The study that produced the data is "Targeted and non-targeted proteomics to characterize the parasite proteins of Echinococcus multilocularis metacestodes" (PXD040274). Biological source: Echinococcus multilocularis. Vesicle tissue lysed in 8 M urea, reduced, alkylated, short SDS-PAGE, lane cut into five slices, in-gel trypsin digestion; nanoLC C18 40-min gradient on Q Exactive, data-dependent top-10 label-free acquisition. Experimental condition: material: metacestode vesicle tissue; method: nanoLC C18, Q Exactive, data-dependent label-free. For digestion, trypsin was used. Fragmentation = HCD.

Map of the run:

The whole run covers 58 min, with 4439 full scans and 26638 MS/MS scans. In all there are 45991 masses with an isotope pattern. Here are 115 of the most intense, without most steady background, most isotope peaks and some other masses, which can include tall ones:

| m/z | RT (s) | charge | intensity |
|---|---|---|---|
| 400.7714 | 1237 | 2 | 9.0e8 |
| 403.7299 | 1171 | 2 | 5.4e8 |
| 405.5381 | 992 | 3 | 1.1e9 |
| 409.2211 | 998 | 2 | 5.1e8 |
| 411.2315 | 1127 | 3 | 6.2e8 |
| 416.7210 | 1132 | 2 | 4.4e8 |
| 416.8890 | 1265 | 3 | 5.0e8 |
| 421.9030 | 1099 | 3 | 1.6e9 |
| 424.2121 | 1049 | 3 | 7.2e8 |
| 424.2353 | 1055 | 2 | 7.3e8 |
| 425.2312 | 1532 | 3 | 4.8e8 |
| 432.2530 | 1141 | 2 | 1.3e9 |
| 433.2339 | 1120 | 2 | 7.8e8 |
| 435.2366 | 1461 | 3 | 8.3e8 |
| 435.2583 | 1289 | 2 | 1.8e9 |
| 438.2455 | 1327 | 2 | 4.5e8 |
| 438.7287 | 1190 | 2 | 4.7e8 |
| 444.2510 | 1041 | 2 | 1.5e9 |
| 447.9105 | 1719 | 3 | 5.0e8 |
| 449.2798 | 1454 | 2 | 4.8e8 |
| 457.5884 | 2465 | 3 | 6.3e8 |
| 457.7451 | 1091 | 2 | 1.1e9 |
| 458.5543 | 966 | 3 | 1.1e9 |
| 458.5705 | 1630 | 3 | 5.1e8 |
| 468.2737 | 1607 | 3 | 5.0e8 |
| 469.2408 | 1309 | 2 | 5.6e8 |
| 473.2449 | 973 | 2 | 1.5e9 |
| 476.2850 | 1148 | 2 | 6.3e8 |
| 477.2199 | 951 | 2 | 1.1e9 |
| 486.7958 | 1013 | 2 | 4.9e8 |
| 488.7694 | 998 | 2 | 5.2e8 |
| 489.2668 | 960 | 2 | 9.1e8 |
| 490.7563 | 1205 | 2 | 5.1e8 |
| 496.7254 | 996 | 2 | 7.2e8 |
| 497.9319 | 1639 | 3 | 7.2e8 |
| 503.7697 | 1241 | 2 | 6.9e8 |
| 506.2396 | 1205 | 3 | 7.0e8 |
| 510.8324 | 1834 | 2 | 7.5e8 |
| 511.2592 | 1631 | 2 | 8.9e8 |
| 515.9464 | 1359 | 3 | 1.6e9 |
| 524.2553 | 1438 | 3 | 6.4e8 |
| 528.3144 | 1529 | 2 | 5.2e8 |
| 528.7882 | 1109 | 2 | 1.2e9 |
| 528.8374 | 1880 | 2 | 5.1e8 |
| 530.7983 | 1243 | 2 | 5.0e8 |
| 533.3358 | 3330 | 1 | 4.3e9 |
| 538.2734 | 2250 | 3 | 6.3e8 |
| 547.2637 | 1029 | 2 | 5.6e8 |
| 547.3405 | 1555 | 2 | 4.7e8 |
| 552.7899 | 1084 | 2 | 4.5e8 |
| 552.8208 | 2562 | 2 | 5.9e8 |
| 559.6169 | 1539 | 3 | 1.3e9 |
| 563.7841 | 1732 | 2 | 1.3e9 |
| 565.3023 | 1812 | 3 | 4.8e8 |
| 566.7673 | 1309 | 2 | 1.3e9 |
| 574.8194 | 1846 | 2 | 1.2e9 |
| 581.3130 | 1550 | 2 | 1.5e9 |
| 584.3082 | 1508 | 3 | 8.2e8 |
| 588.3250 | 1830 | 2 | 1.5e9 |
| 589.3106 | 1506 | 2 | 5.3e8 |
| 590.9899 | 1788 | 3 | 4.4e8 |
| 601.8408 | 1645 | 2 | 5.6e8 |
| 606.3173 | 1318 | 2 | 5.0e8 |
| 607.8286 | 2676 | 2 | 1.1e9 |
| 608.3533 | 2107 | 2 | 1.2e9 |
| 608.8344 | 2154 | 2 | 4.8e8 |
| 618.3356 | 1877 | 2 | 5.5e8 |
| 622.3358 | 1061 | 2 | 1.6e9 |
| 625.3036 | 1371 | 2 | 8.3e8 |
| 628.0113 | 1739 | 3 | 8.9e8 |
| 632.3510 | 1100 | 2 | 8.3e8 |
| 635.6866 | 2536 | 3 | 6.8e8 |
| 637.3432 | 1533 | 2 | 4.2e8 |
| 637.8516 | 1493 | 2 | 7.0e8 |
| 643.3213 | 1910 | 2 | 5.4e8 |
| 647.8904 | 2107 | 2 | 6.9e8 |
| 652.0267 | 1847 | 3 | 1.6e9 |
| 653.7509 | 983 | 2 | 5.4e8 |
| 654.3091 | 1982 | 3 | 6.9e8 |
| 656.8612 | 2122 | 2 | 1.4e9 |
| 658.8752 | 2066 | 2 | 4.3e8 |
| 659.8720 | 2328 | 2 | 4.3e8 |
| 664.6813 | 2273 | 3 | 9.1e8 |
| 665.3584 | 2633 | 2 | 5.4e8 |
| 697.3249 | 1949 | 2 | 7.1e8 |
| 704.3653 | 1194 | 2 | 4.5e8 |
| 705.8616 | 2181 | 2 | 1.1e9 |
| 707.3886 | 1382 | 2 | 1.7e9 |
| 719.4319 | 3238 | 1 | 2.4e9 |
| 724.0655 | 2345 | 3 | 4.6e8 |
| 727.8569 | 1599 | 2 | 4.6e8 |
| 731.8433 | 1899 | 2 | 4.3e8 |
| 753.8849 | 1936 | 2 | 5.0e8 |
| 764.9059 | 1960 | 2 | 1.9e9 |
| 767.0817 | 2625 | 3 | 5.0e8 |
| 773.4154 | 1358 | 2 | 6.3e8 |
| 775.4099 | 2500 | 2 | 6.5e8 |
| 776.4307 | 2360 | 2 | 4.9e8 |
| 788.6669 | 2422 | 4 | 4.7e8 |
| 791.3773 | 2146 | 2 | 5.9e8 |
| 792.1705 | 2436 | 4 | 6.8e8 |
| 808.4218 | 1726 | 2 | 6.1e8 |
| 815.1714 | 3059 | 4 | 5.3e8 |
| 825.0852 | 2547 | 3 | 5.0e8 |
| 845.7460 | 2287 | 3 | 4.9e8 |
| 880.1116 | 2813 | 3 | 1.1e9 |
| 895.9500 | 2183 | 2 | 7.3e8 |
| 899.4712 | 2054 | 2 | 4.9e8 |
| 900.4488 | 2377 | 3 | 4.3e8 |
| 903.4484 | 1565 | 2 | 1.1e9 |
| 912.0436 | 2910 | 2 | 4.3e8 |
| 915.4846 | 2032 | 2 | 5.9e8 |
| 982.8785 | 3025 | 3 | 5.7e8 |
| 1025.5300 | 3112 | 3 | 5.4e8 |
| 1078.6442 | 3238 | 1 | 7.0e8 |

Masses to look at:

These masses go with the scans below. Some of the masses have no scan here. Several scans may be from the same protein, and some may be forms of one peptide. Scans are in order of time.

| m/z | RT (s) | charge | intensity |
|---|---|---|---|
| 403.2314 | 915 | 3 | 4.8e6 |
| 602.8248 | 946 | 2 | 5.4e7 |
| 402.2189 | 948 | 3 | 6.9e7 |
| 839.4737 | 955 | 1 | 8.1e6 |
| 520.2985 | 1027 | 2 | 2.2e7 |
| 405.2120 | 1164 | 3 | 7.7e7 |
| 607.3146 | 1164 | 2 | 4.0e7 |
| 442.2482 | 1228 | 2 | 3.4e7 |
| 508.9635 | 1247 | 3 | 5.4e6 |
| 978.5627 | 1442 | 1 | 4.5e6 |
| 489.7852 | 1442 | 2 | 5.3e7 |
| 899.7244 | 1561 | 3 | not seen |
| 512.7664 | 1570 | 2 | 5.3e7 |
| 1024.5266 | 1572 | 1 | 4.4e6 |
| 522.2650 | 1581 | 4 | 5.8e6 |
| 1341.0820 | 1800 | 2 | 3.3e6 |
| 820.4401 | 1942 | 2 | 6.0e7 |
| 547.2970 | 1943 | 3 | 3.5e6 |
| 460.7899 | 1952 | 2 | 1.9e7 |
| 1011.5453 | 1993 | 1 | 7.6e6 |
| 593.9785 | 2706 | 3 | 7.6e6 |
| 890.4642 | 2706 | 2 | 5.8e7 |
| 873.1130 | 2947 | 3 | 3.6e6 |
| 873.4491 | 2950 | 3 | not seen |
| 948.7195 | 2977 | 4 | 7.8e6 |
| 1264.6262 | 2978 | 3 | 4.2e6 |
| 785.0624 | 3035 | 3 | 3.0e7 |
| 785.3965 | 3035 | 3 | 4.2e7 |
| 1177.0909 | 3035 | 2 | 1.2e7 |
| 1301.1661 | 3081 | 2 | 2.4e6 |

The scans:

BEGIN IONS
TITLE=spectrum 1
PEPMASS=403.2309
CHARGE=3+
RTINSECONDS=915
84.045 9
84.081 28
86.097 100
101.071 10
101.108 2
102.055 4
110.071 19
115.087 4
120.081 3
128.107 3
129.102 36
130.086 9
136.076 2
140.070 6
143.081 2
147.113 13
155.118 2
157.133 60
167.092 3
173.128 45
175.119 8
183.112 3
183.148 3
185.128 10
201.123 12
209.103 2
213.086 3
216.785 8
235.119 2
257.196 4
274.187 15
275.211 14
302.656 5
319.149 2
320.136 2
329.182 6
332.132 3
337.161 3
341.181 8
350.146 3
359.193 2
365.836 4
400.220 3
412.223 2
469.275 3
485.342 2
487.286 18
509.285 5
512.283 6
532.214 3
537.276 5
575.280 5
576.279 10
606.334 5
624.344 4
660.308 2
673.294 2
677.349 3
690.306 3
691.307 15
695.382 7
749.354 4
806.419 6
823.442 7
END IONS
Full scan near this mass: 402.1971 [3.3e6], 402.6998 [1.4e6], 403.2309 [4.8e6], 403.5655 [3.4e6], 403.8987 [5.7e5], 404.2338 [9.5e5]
Proposed sequence: ALSIQAHPDKK - very high
Matched peaks: 84.05 immonium Q-NH3 | 84.08 immonium K-NH3 | 86.10 immonium L/I | 101.07 immonium Q | 101.11 immonium K | 110.07 immonium H | 129.10 y1-H2O | 130.09 y1-NH3 | 147.11 y1 | 157.13 a2 | 173.13 int(LS-CO) | 183.11 int(LS-H2O) | 185.13 b2 | 201.12 int(LS) | 209.10 int(AH) | 213.09 int(PD) | 235.12 int(HP) | 257.20 y2-H2O | 329.18 int(SIQ) | 337.16 int(QAH) | 341.18 int(PDK) | 350.15 int(HPD) | 400.22 int(SIQA) | 412.22 y7++ | 469.28 y4-H2O | 487.29 y4 | 512.28 y9++ | 606.33 y5-H2O | 624.34 y5 | 695.38 y6 | 806.42 y7-NH3 | 823.44 y7

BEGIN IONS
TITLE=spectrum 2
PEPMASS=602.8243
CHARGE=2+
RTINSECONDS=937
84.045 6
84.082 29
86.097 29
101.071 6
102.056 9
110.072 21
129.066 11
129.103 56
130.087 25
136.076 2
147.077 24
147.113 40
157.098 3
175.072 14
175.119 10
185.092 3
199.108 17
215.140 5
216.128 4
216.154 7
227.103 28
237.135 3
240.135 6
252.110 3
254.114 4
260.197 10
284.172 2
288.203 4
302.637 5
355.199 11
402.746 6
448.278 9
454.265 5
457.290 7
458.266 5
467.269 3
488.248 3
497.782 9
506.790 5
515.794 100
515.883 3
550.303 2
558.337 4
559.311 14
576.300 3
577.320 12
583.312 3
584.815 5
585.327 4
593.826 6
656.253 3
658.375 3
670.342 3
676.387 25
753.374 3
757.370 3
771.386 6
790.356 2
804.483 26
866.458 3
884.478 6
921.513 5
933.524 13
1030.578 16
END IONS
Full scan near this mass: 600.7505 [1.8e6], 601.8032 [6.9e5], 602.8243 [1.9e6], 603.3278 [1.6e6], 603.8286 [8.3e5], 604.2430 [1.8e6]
Proposed sequence: SSPEKVESTIK - very high
Matched peaks: 84.05 immonium E-H2O | 84.08 immonium K-NH3 | 86.10 immonium L/I | 102.06 immonium E | 129.10 y1-H2O | 130.09 y1-NH3 | 147.08 a2 | 147.11 y1 | 157.10 int(SP-CO) | 175.07 b2 | 185.09 int(SP) | 199.11 int(PE-CO) | 215.14 int(TI) | 227.10 int(PE) | 254.11 b3-H2O | 260.20 y2 | 355.20 int(PEK) | 402.75 y7++ | 448.28 y4 | 454.27 int(PEKV) | 458.27 y8-H2O++ | 467.27 y8++ | 506.79 y9-H2O++ | 515.79 y9++ | 550.30 y10-H2O++ | 559.31 y10++ | 577.32 y5 | 583.31 int(PEKVE) | 593.83 p-H2O++ | 658.38 y6-H2O | 670.34 int(PEKVES) | 676.39 y6 | 757.37 b7 | 804.48 y7 | 933.52 y8 | 1030.58 y9

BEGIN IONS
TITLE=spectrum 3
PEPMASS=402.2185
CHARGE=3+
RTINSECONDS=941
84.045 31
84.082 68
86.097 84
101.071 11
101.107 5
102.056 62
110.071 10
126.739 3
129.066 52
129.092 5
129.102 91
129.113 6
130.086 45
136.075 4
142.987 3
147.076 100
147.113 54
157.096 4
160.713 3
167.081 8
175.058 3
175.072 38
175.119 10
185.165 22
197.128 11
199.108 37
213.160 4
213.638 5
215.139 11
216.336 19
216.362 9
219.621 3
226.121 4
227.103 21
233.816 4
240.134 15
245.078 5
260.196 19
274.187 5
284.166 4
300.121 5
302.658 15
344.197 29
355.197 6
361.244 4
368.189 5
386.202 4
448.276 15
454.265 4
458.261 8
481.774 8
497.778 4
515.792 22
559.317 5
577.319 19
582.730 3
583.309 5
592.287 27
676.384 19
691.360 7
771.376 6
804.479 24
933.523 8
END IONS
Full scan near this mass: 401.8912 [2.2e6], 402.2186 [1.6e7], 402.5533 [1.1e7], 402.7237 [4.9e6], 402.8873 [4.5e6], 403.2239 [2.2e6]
The same neutral mass as scan 2, at another charge and at about the same time. Shared peaks include scan 2's y1, y2, y4, y5, y6, y7, y8 and y9++.
Proposed sequence: SSPEKVESTIK - very high
Matched peaks: 84.05 immonium E-H2O | 84.08 immonium K-NH3 | 86.10 immonium L/I | 101.11 immonium K | 102.06 immonium E | 129.10 y1-H2O | 130.09 y1-NH3 | 147.08 a2 | 147.11 y1 | 175.07 b2 | 197.13 int(TI-H2O) | 199.11 int(PE-CO) | 215.14 int(TI) | 227.10 int(PE) | 260.20 y2 | 344.20 y9+++ | 355.20 int(PEK) | 361.24 y3 | 448.28 y4 | 454.27 int(PEKV) | 458.26 y8-H2O++ | 515.79 y9++ | 577.32 y5 | 583.31 int(PEKVE) | 676.38 y6 | 804.48 y7 | 933.52 y8

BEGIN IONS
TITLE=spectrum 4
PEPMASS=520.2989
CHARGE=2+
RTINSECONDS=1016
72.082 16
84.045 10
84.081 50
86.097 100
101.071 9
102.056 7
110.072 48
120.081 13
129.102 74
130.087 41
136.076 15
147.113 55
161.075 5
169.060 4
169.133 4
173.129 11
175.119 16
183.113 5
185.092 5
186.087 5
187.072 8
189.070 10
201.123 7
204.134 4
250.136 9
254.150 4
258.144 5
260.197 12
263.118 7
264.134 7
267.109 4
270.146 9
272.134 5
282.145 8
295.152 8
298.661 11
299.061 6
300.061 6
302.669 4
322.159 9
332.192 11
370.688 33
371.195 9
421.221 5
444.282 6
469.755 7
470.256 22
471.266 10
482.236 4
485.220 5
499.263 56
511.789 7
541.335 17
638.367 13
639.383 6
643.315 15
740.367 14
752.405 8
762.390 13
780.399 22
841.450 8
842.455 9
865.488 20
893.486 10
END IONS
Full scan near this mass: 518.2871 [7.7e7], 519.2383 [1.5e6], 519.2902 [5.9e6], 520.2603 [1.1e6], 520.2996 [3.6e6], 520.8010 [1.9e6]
Proposed sequence: RDVQPPSIK - very high
Matched peaks: 72.08 immonium V | 84.05 immonium Q-NH3 | 84.08 immonium K-NH3 | 86.10 immonium L/I | 101.07 immonium Q | 129.10 y1-H2O | 130.09 y1-NH3 | 147.11 y1 | 173.13 int(SI-CO) | 183.11 int(SI-H2O) | 185.09 int(PS) | 201.12 int(SI) | 250.14 b4++ | 260.20 y2 | 264.13 int(PPS-H2O) | 272.13 b2 | 282.15 int(PPS) | 298.66 b5++ | 444.28 y4 | 471.27 a4 | 482.24 b4-NH3 | 499.26 b4 | 511.79 p-NH3++ | 541.34 y5 | 752.41 a7 | 762.39 b7-H2O | 780.40 b7 | 865.49 a8 | 893.49 b8

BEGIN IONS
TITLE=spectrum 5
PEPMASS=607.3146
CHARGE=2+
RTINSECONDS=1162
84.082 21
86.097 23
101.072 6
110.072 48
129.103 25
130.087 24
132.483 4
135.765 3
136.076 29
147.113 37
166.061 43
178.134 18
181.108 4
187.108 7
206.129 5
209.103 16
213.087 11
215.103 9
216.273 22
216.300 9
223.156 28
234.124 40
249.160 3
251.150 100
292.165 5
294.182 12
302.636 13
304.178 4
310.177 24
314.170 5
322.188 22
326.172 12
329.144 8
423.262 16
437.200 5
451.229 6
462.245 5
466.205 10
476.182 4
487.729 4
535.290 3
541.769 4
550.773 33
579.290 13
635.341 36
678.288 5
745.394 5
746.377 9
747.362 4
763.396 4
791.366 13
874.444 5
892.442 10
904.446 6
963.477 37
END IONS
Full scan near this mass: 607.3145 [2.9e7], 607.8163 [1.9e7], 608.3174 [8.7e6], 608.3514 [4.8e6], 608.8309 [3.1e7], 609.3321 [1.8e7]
Proposed sequence: LHAEQPDLYK - very high
Matched peaks: 84.08 immonium K-NH3 | 86.10 immonium L/I | 101.07 immonium Q | 110.07 immonium H | 129.10 y1-H2O | 130.09 y1-NH3 | 136.08 immonium Y | 147.11 y1 | 181.11 int(HA-CO) | 209.10 int(HA) | 213.09 int(PD) | 223.16 a2 | 251.15 b2 | 292.17 y2-H2O | 304.18 b3-H2O | 310.18 y2 | 322.19 b3 | 326.17 int(PDL) | 329.14 int(AEQ) | 423.26 y3 | 451.23 b4 | 466.21 int(HAEQ) | 541.77 y9-H2O++ | 550.77 y9++ | 579.29 b5 | 635.34 y5 | 745.39 y6-H2O | 746.38 y6-NH3 | 763.40 y6 | 791.37 b7 | 892.44 y7 | 904.45 b8 | 963.48 y8

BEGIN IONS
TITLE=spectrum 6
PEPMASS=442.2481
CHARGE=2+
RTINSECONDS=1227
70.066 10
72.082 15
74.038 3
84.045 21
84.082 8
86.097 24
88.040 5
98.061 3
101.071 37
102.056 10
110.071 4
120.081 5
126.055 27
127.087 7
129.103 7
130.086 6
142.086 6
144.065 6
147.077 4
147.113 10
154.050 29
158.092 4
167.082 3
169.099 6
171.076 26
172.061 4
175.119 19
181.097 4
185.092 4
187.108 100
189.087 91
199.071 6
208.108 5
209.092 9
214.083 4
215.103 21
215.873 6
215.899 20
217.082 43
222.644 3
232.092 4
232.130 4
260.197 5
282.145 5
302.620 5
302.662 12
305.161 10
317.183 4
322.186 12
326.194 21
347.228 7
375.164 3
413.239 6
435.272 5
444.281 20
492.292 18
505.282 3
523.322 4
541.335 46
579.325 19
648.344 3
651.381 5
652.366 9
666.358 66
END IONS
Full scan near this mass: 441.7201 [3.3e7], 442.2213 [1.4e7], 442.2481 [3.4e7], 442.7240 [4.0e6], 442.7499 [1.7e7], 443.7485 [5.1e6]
Relative to scan 4, the neutral mass is about 156.10 Da lighter. Recurring here: scan 4's y1, y2, y4 and y5.
Proposed sequence: DVQPPSIK - very high
Matched peaks: 70.07 immonium P | 72.08 immonium V | 84.05 immonium Q-NH3 | 84.08 immonium K-NH3 | 86.10 immonium L/I | 88.04 a1 | 101.07 immonium Q | 129.10 y1-H2O | 130.09 y1-NH3 | 147.11 y1 | 187.11 a2 | 215.10 b2 | 222.64 y4++ | 260.20 y2 | 282.15 int(PPS) | 326.19 y6-H2O++ | 347.23 y3 | 444.28 y4 | 523.32 y5-H2O | 541.34 y5 | 651.38 y6-H2O | 652.37 y6-NH3
Likely interfering peptide: SESSGLFR/2 at m/z 441.72, with 175.12 y1 | 217.08 b2 | 322.19 y2 | 435.27 y3 | 492.29 y4 | 579.33 y5 | 666.36 y6

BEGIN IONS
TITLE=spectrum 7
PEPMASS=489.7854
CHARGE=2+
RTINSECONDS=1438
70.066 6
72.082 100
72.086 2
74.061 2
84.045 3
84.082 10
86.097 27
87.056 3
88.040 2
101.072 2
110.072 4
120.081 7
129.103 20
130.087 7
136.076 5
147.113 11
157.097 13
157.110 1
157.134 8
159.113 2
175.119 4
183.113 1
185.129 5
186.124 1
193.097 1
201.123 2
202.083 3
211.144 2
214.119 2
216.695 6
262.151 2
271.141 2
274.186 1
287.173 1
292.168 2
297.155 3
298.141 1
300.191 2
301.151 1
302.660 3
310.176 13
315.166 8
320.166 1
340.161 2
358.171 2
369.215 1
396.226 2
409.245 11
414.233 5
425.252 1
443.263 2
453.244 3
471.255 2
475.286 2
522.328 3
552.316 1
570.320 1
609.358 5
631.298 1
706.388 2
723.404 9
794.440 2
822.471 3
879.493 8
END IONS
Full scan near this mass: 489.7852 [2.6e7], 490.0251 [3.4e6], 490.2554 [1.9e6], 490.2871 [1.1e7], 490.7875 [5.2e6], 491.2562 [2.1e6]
Proposed sequence: VGVNSIVYK - very high
Matched peaks: 72.08 immonium V | 84.08 immonium K-NH3 | 86.10 immonium L/I | 87.06 immonium N | 129.10 a2 | 130.09 y1-NH3 | 136.08 immonium Y | 147.11 y1 | 157.10 b2 | 183.11 int(SI-H2O) | 186.12 int(VN-CO) | 201.12 int(SI) | 202.08 int(NS) | 214.12 int(VN) | 271.14 int(GVN) | 292.17 y2-H2O | 297.16 int(NSI-H2O) | 300.19 int(SIV) | 301.15 int(VNS) | 310.18 y2 | 315.17 int(NSI) | 358.17 int(GVNS) | 409.25 y3 | 414.23 int(VNSI) | 522.33 y4 | 552.32 b6-H2O | 570.32 b6 | 609.36 y5 | 723.40 y6 | 822.47 y7 | 879.49 y8

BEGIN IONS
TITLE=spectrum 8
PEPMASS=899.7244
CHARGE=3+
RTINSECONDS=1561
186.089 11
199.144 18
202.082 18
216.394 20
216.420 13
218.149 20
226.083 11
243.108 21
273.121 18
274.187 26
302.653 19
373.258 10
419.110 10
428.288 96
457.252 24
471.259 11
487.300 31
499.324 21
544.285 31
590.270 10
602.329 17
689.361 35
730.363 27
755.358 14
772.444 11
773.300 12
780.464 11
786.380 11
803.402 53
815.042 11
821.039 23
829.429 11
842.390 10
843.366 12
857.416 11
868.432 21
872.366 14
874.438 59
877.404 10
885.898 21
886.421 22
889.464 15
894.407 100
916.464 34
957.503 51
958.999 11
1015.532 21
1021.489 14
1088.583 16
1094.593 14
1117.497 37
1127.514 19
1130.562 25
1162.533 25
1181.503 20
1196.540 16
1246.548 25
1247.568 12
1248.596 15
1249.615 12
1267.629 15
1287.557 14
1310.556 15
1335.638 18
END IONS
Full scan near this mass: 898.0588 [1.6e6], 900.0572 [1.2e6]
Proposed sequence: ANTPHAYLSGDC[Carbamidomethyl]VEC[Carbamidomethyl]M[Oxidation]ANSDNVVR with an M+1 precursor - very high
Matched peaks: 186.09 b2 | 273.12 int(ANS) | 274.19 y2 | 373.26 y3 | 487.30 y4 | 602.33 y5 | 689.36 y6 | 755.36 b7 | 786.38 y7-NH3 | 803.40 y7 | 857.42 y8-NH3 | 868.43 b8 | 874.44 y8 | 1021.49 y9 | 1127.51 b11 | 1181.50 y10 | 1246.55 y11-CH4SO | 1287.56 b12 | 1310.56 y11

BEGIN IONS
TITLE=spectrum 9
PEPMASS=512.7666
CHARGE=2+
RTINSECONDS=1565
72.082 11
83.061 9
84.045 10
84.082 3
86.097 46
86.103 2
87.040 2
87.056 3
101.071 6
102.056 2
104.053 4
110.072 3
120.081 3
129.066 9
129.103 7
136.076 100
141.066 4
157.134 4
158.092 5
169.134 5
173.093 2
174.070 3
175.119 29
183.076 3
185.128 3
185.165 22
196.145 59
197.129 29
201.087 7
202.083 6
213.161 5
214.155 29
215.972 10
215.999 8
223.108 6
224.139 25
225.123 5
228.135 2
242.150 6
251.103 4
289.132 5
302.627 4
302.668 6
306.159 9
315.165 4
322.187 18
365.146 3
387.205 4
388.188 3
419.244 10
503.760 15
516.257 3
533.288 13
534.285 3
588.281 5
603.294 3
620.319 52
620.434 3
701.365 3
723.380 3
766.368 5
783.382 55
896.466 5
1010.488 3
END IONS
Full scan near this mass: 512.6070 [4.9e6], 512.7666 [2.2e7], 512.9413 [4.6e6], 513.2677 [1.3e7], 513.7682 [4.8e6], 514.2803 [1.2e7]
Proposed sequence: QLYSNLMR - very high
Matched peaks: 84.05 immonium Q-NH3 | 86.10 immonium L/I | 87.06 immonium N | 101.07 a1 | 104.05 immonium M | 136.08 immonium Y | 158.09 y1-NH3 | 175.12 y1 | 202.08 int(SN) | 214.16 a2 | 223.11 int(YS-CO) | 224.14 b2-H2O | 225.12 b2-NH3 | 228.14 int(NL) | 242.15 b2 | 251.10 int(YS) | 289.13 y2-NH3 | 306.16 y2 | 315.17 int(SNL) | 365.15 int(YSN) | 387.21 b3-H2O | 388.19 b3-NH3 | 419.24 y3 | 503.76 p-H2O++ | 516.26 y4-NH3 | 533.29 y4 | 588.28 b5-H2O | 603.29 y5-NH3 | 620.32 y5 | 701.37 b6-H2O | 783.38 y6 | 896.47 y7

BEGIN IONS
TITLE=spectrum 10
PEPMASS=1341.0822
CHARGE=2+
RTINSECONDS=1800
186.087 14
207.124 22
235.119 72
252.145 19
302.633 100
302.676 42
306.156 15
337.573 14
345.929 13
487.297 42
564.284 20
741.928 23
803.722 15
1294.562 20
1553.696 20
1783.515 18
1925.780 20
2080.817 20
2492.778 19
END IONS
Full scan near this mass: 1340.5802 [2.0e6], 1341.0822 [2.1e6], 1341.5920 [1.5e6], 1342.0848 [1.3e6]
Proposed sequence: ANTPHAYLSGDC[Carbamidomethyl]VEC[Carbamidomethyl]MANSDNVVR with an M+1 precursor - low
Matched peaks: 186.09 b2 | 487.30 y4 | 1294.56 y11 | 1925.78 y17

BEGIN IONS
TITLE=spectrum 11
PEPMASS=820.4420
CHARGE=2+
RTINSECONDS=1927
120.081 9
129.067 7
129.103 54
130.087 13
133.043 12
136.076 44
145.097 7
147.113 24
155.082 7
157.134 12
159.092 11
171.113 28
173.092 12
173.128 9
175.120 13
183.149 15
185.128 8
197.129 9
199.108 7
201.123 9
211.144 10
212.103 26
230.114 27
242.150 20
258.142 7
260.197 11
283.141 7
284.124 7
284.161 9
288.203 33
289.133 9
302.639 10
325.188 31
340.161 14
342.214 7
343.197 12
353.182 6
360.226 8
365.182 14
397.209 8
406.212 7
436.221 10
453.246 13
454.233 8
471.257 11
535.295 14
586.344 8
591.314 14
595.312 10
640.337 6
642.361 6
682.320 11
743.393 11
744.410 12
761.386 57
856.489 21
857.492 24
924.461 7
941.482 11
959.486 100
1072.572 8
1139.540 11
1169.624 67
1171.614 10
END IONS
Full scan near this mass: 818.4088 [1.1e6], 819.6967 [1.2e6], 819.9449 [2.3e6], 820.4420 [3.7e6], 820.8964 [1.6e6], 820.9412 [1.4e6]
Proposed sequence: LGATQPIPTPEGISMK - very high
Matched peaks: 129.07 int(GA) | 129.10 y1-H2O | 130.09 y1-NH3 | 145.10 int(AT-CO) | 147.11 y1 | 155.08 int(AT-H2O) | 171.11 b2 | 173.09 int(AT) | 173.13 int(IS-CO) | 183.15 int(PI-CO) | 199.11 int(PT) | 201.12 int(IS) | 211.14 int(PI) | 212.10 int(TQ-H2O) | 230.11 int(TQ) | 242.15 b3 | 258.14 int(GIS) | 284.12 int(PEG) | 325.19 b4-H2O | 343.20 b4 | 365.18 y3 | 397.21 int(PEGI) | 453.25 b5-H2O | 454.23 b5-NH3 | 471.26 b5 | 535.30 y5 | 595.31 int(PTPEGI) | 640.34 y12-H2O++ | 761.39 y7 | 941.48 y9-H2O | 959.49 y9 | 1072.57 y10 | 1169.62 y11

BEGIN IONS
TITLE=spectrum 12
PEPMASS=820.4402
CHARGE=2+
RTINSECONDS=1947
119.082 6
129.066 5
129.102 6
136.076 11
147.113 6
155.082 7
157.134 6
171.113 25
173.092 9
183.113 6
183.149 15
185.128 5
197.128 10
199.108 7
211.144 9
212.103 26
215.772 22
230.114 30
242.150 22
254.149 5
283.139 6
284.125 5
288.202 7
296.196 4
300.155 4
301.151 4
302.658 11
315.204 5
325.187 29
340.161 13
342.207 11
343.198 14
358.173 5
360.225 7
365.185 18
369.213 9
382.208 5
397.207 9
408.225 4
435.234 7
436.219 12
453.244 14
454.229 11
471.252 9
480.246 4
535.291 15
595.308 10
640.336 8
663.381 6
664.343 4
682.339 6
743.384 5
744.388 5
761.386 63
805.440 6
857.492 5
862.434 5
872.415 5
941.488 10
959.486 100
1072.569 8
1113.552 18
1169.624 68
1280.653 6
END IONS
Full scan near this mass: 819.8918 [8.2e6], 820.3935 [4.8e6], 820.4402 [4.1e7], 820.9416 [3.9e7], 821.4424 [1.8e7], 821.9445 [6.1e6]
Same precursor as scan 11 and at about the same time. Recurring here: that scan's b5, y1, y3, y5, y7, y9, y10 and y11.
Proposed sequence: LGATQPIPTPEGISMK - very high
Matched peaks: 129.07 int(GA) | 129.10 y1-H2O | 147.11 y1 | 155.08 int(AT-H2O) | 171.11 b2 | 173.09 int(AT) | 183.15 int(PI-CO) | 199.11 int(PT) | 211.14 int(PI) | 212.10 int(TQ-H2O) | 230.11 int(TQ) | 242.15 b3 | 283.14 int(ATQ-H2O) | 284.13 int(PEG) | 300.16 int(EGI) | 301.15 int(ATQ) | 315.20 a4 | 325.19 b4-H2O | 343.20 b4 | 358.17 int(GATQ) | 365.19 y3 | 397.21 int(PEGI) | 453.24 b5-H2O | 454.23 b5-NH3 | 471.25 b5 | 480.25 y9++ | 535.29 y5 | 595.31 int(PTPEGI) | 640.34 y12-H2O++ | 663.38 b7-H2O | 761.39 y7 | 862.43 y8 | 959.49 y9 | 1072.57 y10 | 1169.62 y11 | 1280.65 y12-NH3

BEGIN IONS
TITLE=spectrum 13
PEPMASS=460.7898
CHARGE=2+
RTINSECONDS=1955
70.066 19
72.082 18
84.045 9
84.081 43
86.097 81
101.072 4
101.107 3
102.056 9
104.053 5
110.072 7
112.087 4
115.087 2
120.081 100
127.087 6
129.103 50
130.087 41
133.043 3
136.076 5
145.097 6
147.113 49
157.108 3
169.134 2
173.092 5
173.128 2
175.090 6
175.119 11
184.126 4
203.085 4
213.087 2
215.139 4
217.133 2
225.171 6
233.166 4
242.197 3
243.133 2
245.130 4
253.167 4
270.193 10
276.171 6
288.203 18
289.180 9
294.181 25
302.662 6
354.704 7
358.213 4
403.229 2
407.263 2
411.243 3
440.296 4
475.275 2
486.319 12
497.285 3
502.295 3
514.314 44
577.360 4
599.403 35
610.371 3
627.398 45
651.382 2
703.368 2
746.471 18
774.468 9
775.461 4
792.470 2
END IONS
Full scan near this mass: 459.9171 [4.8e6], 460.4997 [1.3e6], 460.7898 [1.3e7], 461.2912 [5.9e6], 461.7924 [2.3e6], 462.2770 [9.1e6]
Proposed sequence: RLPFLFK - very high
Matched peaks: 70.07 immonium P | 84.08 immonium K-NH3 | 86.10 immonium L/I | 101.11 immonium K | 112.09 immonium R-NH3 | 120.08 immonium F | 129.10 y1-H2O | 130.09 y1-NH3 | 147.11 y1 | 217.13 int(PF-CO) | 242.20 a2 | 245.13 int(PF) | 253.17 b2-NH3 | 270.19 b2 | 276.17 y2-H2O | 294.18 y2 | 358.21 int(LPF) | 407.26 y3 | 486.32 a4 | 497.29 b4-NH3 | 514.31 b4 | 599.40 a5 | 610.37 b5-NH3 | 627.40 b5 | 651.38 y5 | 746.47 a6 | 774.47 b6

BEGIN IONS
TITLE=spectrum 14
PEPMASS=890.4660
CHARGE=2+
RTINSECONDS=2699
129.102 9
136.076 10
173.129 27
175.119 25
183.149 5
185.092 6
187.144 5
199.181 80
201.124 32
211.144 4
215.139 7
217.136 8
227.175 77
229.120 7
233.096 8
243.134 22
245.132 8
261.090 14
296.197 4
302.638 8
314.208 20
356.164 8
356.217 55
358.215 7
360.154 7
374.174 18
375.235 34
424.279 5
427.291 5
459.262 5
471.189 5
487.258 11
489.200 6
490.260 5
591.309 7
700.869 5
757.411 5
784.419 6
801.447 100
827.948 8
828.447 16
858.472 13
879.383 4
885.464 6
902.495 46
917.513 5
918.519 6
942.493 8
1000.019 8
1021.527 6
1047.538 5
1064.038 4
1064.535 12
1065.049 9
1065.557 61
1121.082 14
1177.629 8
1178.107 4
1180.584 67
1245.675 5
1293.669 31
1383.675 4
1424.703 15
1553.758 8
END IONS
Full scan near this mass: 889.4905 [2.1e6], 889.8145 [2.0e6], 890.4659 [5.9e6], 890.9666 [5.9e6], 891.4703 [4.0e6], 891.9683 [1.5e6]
Proposed sequence: LLEMLDYTPLTDSLR - very high
Matched peaks: 136.08 immonium Y | 173.13 int(SL-CO) | 175.12 y1 | 183.15 int(PL-CO) | 187.14 int(LT-CO) | 199.18 a2 | 201.12 int(SL) | 211.14 int(PL) | 215.14 int(LT) | 217.14 int(ML-CO) | 227.18 b2 | 229.12 int(LD) | 233.10 int(EM-CO) | 243.13 int(LE) | 245.13 int(ML) | 261.09 int(EM) | 356.16 int(LEM-H2O) | 356.22 b3 | 374.17 int(LEM) | 375.24 y3 | 459.26 a4 | 487.26 b4 | 489.20 int(EMLD) | 490.26 y4 | 591.31 y5 | 784.42 y7-NH3 | 801.45 y7 | 885.46 y8-NH3 | 902.50 y8 | 1047.54 y9-H2O | 1065.56 y9 | 1180.58 y10 | 1293.67 y11 | 1424.70 y12 | 1553.76 y13

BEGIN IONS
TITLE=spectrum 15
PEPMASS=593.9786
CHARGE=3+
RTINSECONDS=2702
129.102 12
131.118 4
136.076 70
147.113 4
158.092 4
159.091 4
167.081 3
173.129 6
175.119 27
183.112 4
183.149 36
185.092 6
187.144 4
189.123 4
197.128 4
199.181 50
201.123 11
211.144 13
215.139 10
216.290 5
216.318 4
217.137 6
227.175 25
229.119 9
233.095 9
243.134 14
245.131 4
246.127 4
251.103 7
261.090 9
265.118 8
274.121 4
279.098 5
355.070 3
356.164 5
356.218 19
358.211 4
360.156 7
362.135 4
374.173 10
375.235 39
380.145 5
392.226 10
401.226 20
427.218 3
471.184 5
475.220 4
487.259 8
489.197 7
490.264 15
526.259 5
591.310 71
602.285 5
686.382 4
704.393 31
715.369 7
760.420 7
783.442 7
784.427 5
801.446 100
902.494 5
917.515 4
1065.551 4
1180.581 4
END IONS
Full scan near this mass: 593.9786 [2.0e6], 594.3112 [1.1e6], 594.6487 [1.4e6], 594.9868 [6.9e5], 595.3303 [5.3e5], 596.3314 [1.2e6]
Same neutral mass as scan 14, at another charge and at about the same time. Shared peaks include that scan's y1, y3, y4, y5, y7, y8, y9 and y10.
Proposed sequence: LLEMLDYTPLTDSLR - very high
Matched peaks: 136.08 immonium Y | 158.09 y1-NH3 | 173.13 int(SL-CO) | 175.12 y1 | 183.11 int(SL-H2O) | 183.15 int(PL-CO) | 187.14 int(LT-CO) | 197.13 int(LT-H2O) | 199.18 a2 | 201.12 int(SL) | 211.14 int(PL) | 215.14 int(LT) | 217.14 int(ML-CO) | 227.18 b2 | 229.12 int(LD) | 233.10 int(EM-CO) | 243.13 int(LE) | 245.13 int(ML) | 251.10 int(DY-CO) | 261.09 int(EM) | 265.12 int(YT) | 279.10 int(DY) | 356.16 int(LEM-H2O) | 356.22 b3 | 358.21 y3-NH3 | 360.16 int(MLD) | 362.14 int(DYT-H2O) | 374.17 int(LEM) | 375.24 y3 | 380.15 int(DYT) | 392.23 y7-H2O++ | 401.23 y7++ | 427.22 int(PLTD) | 487.26 b4 | 490.26 y4 | 591.31 y5 | 686.38 y6-H2O | 704.39 y6 | 715.37 b6 | 783.44 y7-H2O | 784.43 y7-NH3 | 801.45 y7 | 902.49 y8 | 1065.55 y9 | 1180.58 y10

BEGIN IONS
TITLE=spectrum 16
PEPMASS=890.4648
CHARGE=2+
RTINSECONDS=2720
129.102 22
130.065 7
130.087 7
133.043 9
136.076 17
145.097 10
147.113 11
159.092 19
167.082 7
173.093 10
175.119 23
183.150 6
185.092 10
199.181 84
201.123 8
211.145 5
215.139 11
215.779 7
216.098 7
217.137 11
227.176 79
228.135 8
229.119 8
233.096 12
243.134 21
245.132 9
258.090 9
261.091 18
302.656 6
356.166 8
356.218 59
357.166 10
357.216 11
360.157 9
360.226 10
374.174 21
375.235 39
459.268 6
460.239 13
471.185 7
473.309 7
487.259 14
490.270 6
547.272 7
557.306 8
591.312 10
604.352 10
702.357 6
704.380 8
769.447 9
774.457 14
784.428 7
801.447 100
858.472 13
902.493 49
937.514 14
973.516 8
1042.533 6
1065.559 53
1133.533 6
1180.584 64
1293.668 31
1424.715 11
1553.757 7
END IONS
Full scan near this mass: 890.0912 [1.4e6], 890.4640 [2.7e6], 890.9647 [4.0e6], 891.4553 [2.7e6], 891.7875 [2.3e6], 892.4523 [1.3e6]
The same neutral mass as scan 15, in a different charge state and at about the same time. Shared peaks include that scan's b4, y1, y3, y5, y7, y8, y9 and y10.
Proposed sequence: LLEMLDYTPLTDSLR - very high
Matched peaks: 136.08 immonium Y | 175.12 y1 | 183.15 int(PL-CO) | 199.18 a2 | 201.12 int(SL) | 211.15 int(PL) | 215.14 int(LT) | 217.14 int(ML-CO) | 227.18 b2 | 229.12 int(LD) | 233.10 int(EM-CO) | 243.13 int(LE) | 245.13 int(ML) | 261.09 int(EM) | 356.17 int(LEM-H2O) | 356.22 b3 | 360.16 int(MLD) | 374.17 int(LEM) | 375.24 y3 | 487.26 b4 | 591.31 y5 | 784.43 y7-NH3 | 801.45 y7 | 902.49 y8 | 1065.56 y9 | 1180.58 y10 | 1293.67 y11 | 1424.72 y12 | 1553.76 y13

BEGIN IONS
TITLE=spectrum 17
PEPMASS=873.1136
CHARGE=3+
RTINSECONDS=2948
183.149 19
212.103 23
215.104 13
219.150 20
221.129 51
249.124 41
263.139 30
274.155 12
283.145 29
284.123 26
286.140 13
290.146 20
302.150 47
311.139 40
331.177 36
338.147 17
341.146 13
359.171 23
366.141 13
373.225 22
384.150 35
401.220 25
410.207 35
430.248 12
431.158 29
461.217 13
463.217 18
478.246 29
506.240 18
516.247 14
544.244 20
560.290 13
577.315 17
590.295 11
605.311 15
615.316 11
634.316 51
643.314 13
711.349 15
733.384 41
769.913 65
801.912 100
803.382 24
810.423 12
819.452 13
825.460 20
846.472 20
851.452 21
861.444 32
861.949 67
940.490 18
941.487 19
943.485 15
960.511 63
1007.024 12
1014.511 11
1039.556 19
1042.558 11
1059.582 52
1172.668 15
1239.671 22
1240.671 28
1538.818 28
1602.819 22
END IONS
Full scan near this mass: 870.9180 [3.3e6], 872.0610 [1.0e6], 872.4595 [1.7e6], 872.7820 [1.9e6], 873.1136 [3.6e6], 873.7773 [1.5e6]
Proposed sequence: FGPGFVYFVPADM[Oxidation]IVNLVSKEDR with an M+1 precursor - very high
Matched peaks: 212.10 int(GPG) | 274.16 a3 | 284.12 int(PAD) | 290.15 y2 | 302.15 b3 | 331.18 a4 | 359.17 b4 | 401.22 int(PGFV) | 410.21 int(FVY) | 431.16 int(PADM[Oxidation]) | 478.25 a5 | 506.24 b5 | 544.24 int(PADM[Oxidation]I) | 577.32 a6 | 605.31 b6 | 634.32 y5 | 643.31 int(PADM[Oxidation]IV) | 711.35 int(PGFVYF) | 733.38 y6 | 769.91 y14-CH4SO++ | 801.91 y14++ | 819.45 y15-CH4SO++ | 846.47 y7 | 851.45 y15++ | 943.49 y8-NH3 | 960.51 y8 | 1014.51 b9 | 1042.56 y9-NH3 | 1059.58 y9 | 1172.67 y10 | 1538.82 y14-CH4SO | 1602.82 y14

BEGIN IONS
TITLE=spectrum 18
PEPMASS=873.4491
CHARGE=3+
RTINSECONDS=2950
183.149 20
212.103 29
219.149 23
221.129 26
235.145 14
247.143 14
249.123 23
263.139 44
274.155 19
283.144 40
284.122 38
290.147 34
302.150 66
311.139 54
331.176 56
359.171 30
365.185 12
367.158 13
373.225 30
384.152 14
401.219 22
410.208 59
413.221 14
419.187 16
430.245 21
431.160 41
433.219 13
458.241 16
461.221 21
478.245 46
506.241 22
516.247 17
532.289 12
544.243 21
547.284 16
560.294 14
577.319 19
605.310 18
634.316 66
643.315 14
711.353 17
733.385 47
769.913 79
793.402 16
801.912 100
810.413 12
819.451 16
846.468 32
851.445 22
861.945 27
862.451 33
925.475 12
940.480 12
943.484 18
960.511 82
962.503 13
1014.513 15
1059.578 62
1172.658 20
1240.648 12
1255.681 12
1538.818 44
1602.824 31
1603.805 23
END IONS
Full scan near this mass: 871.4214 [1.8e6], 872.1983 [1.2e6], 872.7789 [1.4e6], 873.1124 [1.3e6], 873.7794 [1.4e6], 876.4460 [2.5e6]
Proposed sequence: FGPGFVYFVPADM[Oxidation]IVNLVSKEDR with an M+2 precursor - very high
Matched peaks: 212.10 int(GPG) | 274.16 a3 | 284.12 int(PAD) | 290.15 y2 | 302.15 b3 | 331.18 a4 | 359.17 b4 | 401.22 int(PGFV) | 410.21 int(FVY) | 419.19 y3 | 431.16 int(PADM[Oxidation]) | 478.25 a5 | 506.24 b5 | 544.24 int(PADM[Oxidation]I) | 547.28 y4 | 605.31 b6 | 634.32 y5 | 643.32 int(PADM[Oxidation]IV) | 711.35 int(PGFVYF) | 733.39 y6 | 769.91 y14-CH4SO++ | 793.40 y14-NH3++ | 801.91 y14++ | 819.45 y15-CH4SO++ | 846.47 y7 | 851.45 y15++ | 943.48 y8-NH3 | 960.51 y8 | 1014.51 b9 | 1059.58 y9 | 1172.66 y10 | 1538.82 y14-CH4SO | 1602.82 y14

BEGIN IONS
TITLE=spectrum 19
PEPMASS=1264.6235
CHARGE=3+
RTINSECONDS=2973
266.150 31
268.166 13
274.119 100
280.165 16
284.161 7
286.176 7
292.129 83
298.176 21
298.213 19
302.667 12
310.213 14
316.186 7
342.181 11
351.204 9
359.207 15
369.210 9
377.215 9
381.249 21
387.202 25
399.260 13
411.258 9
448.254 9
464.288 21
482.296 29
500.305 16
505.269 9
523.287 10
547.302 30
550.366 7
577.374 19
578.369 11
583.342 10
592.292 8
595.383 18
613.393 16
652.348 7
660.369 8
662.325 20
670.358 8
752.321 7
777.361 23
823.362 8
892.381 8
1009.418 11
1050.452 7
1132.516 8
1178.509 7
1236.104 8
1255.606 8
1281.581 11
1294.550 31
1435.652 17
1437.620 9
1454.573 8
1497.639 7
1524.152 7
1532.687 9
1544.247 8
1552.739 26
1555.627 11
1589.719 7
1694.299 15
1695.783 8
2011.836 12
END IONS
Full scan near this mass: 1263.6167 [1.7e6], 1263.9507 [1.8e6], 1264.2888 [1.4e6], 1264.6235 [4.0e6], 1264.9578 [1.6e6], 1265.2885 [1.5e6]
Proposed sequence: GFSLPSVPTASILLFLHGQGTITC[Carbamidomethyl]PSTGEAC[Carbamidomethyl]SQETK - high
Matched peaks: 266.15 int(PSV-H2O) | 274.12 b3-H2O | 280.17 int(SLP-H2O) | 284.16 int(PSV) | 292.13 b3 | 298.18 int(SLP) | 316.19 int(TIT) | 369.21 int(VPTA) | 387.20 b4-H2O | 505.27 y4 | 583.34 int(PTASIL) | 592.29 y5 | 670.36 b7-H2O | 752.32 y6 | 823.36 y7 | 1009.42 y9 | 1294.55 y12 | 1454.57 y13 | 1544.25 y29-NH3++ | 1552.74 y29++ | 1555.63 y14 | 1694.30 y32++ | 2011.84 y19

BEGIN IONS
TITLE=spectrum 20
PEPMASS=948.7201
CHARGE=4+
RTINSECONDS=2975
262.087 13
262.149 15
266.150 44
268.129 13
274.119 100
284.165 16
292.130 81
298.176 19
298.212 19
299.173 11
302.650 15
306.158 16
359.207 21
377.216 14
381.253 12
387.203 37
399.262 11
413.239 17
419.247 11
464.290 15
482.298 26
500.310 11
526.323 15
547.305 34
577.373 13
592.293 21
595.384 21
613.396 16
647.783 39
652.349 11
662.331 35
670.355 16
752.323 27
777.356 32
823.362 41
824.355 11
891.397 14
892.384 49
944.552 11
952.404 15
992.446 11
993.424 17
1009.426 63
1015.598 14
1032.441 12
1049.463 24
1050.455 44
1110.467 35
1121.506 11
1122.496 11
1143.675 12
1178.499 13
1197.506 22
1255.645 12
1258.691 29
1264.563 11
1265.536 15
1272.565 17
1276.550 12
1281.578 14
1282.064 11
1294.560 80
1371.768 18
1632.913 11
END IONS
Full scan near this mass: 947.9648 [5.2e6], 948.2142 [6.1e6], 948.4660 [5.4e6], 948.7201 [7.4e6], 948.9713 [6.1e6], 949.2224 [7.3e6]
Same neutral mass as scan 19, at another charge and at about the same time. The peaks in common include that scan's b3, y5, y6, y7, y9 and y12.
Proposed sequence: GFSLPSVPTASILLFLHGQGTITC[Carbamidomethyl]PSTGEAC[Carbamidomethyl]SQETK - high
Matched peaks: 262.09 int(TC[Carbamidomethyl]) | 274.12 b3-H2O | 292.13 b3 | 298.18 int(SLP) | 387.20 b4-H2O | 592.29 y5 | 647.78 y12++ | 670.36 b7-H2O | 752.32 y6 | 823.36 y7 | 952.40 y8 | 1009.43 y9 | 1110.47 y10 | 1122.50 y21-H2O++ | 1197.51 y11 | 1276.55 y12-H2O | 1294.56 y12
Likely interfering peptide: ALLTTLLANTNTPMAFAEHLNDGLSGAGTNDDQLMR/4 at m/z 947.47, with 298.21 b3 | 306.16 y2 | 399.26 b4 | 419.25 y3 | 500.31 b5 | 547.31 y4 | 613.40 b6 | 662.33 y5 | 777.36 y6 | 891.40 y7 | 992.45 y8 | 1049.46 y9 | 1264.56 y12

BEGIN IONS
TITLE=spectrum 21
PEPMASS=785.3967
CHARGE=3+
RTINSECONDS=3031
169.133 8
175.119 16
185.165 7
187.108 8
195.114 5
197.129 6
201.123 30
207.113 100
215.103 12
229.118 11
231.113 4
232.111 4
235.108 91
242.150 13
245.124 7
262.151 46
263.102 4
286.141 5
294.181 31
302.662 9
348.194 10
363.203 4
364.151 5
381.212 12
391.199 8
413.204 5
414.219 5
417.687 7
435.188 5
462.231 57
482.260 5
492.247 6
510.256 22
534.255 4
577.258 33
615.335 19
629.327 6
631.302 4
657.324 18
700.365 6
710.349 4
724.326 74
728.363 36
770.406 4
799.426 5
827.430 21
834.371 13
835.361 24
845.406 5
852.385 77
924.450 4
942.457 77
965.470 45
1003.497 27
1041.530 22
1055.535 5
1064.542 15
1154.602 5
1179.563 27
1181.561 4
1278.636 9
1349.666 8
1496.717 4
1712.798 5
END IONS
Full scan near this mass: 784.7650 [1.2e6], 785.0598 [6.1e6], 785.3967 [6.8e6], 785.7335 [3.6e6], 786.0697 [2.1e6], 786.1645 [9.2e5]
Proposed sequence: SFIPPVSEFAVDVIQFDAESR with an M+1 precursor - very high
Matched peaks: 169.13 int(PV-CO) | 175.12 y1 | 187.11 int(VS) | 195.11 int(PP) | 197.13 int(PV) | 207.11 a2 | 215.10 int(VD) | 235.11 b2 | 242.15 int(IQ) | 245.12 y2-NH3 | 262.15 y2 | 263.10 int(FD) | 286.14 int(AVD) | 294.18 int(PPV) | 348.19 b3 | 364.15 int(SEF) | 381.21 int(PPVS) | 413.20 int(PVSE) | 417.69 y7-H2O++ | 435.19 int(SEFA) | 462.23 y4 | 510.26 int(PPVSE) | 577.26 y5 | 631.30 y11-NH3++ | 657.32 int(PPVSEF) | 724.33 y6 | 834.37 y7-H2O | 835.36 y7-NH3 | 852.39 y7 | 965.47 y8 | 1003.50 y18++ | 1064.54 y9 | 1179.56 y10 | 1278.64 y11 | 1349.67 y12

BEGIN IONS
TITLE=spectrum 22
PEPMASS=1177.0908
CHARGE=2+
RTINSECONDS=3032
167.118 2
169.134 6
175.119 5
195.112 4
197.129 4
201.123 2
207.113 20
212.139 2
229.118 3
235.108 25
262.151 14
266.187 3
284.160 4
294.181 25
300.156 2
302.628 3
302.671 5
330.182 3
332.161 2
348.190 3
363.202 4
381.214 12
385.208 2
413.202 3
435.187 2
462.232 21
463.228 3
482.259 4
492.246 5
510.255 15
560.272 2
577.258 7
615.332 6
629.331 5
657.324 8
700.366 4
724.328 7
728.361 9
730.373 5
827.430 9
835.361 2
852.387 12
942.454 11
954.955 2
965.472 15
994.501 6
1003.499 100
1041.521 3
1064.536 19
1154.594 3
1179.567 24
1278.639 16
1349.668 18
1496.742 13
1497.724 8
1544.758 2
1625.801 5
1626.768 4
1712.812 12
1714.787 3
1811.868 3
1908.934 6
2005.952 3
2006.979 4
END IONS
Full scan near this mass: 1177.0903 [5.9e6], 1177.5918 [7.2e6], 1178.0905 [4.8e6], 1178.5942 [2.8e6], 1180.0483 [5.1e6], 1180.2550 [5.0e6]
Proposed sequence: SFIPPVSEFAVDVIQFDAESR - very high
Matched peaks: 167.12 int(PP-CO) | 169.13 int(PV-CO) | 175.12 y1 | 195.11 int(PP) | 197.13 int(PV) | 207.11 a2 | 235.11 b2 | 262.15 y2 | 284.16 int(PVS) | 294.18 int(PPV) | 330.18 b3-H2O | 348.19 b3 | 381.21 int(PPVS) | 385.21 int(AVDV) | 413.20 int(PVSE) | 435.19 int(SEFA) | 462.23 y4 | 510.26 int(PPVSE) | 560.27 int(PVSEF) | 577.26 y5 | 657.32 int(PPVSEF) | 724.33 y6 | 835.36 y7-NH3 | 852.39 y7 | 965.47 y8 | 994.50 y18-H2O++ | 1003.50 y18++ | 1064.54 y9 | 1179.57 y10 | 1278.64 y11 | 1349.67 y12 | 1496.74 y13 | 1712.81 y15 | 1811.87 y16 | 1908.93 y17

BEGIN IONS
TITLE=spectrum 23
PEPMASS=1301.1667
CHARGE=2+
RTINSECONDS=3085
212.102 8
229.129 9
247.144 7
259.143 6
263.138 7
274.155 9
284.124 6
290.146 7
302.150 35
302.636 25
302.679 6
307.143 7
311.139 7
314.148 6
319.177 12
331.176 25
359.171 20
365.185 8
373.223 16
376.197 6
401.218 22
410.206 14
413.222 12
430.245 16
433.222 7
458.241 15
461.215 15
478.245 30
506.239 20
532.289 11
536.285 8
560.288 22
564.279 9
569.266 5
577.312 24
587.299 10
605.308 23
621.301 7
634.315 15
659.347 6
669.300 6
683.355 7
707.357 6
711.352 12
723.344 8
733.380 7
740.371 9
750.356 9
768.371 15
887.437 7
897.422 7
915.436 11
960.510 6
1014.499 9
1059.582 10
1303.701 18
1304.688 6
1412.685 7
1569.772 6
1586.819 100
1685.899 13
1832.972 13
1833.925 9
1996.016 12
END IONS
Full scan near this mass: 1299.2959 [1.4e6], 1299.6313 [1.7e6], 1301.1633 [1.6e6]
Proposed sequence: FGPGFVYFVPADMIVNLVSKEDR with an M+1 precursor - very high
Matched peaks: 212.10 int(GPG) | 247.14 int(FV) | 263.14 int(VY) | 274.16 a3 | 284.12 int(PAD) | 290.15 y2 | 302.15 b3 | 311.14 int(YF) | 331.18 a4 | 359.17 b4 | 401.22 int(PGFV) | 410.21 int(FVY) | 458.24 int(MIVN) | 478.25 a5 | 506.24 b5 | 564.28 int(PGFVY) | 577.31 a6 | 587.30 b6-H2O | 605.31 b6 | 634.32 y5 | 711.35 int(PGFVYF) | 733.38 y6 | 740.37 a7 | 750.36 b7-H2O | 768.37 b7 | 897.42 b8-H2O | 915.44 b8 | 960.51 y8 | 1014.50 b9 | 1059.58 y9 | 1303.70 y11 | 1586.82 y14 | 1685.90 y15 | 1996.02 y17

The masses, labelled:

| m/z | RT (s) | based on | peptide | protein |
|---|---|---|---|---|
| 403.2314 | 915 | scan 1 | ALSIQAHPDKK | PMIH |
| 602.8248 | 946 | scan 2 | SSPEKVESTIK | PMIH |
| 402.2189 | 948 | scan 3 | SSPEKVESTIK | PMIH |
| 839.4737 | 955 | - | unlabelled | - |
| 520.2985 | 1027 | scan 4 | RDVQPPSIK | PMIH |
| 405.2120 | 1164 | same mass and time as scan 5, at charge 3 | LHAEQPDLYK | PMIH |
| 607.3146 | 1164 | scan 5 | LHAEQPDLYK | PMIH |
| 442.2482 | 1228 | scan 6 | DVQPPSIK | PMIH |
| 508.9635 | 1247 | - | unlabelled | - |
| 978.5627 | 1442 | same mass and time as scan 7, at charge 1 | VGVNSIVYK | PMIH |
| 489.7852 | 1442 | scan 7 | VGVNSIVYK | PMIH |
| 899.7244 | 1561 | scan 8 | ANTPHAYLSGDC[Carbamidomethyl]VEC[Carbamidomethyl]M[Oxidation]ANSDNVVR with an M+1 precursor | PMIH |
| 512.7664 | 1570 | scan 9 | QLYSNLMR | PMIH |
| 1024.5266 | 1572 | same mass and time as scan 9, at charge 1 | QLYSNLMR | PMIH |
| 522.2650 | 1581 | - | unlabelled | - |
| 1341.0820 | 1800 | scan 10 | ANTPHAYLSGDC[Carbamidomethyl]VEC[Carbamidomethyl]MANSDNVVR with an M+1 precursor (uncertain) | PMIH, if the peptide is right |
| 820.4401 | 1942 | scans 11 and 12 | LGATQPIPTPEGISMK | PMIH |
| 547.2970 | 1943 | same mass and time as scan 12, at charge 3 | LGATQPIPTPEGISMK | PMIH |
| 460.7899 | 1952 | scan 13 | RLPFLFK | PMIH |
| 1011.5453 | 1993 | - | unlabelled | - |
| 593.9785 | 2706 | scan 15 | LLEMLDYTPLTDSLR | PMIH |
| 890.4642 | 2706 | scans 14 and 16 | LLEMLDYTPLTDSLR | PMIH |
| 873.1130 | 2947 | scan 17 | FGPGFVYFVPADM[Oxidation]IVNLVSKEDR with an M+1 precursor | PMIH |
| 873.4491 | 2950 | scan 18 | FGPGFVYFVPADM[Oxidation]IVNLVSKEDR with an M+2 precursor | PMIH |
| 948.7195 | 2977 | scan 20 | GFSLPSVPTASILLFLHGQGTITC[Carbamidomethyl]PSTGEAC[Carbamidomethyl]SQETK | PMIH |
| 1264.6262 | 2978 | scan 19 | GFSLPSVPTASILLFLHGQGTITC[Carbamidomethyl]PSTGEAC[Carbamidomethyl]SQETK | PMIH |
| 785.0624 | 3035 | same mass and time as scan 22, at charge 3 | SFIPPVSEFAVDVIQFDAESR | PMIH |
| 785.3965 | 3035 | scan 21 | SFIPPVSEFAVDVIQFDAESR with an M+1 precursor | PMIH |
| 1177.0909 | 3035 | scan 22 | SFIPPVSEFAVDVIQFDAESR | PMIH |
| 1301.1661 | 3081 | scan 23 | FGPGFVYFVPADMIVNLVSKEDR with an M+1 precursor | PMIH |

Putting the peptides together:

- Scans 1, 2, 3, 4, 5, 6, 7, 8, 9, 11, 12, 13, 14, 15, 16, 17, 18, 19, 20, 21, 22 and 23: 14 peptides of Probable mannose-6-phosphate isomerase (PMIH, Q9GP38). These scans cover residues 16-24, 86-92, 99-109, 114-123, 175-202, 273-296 and 309-419 of its 433 residues. Scan 10 may belong here too.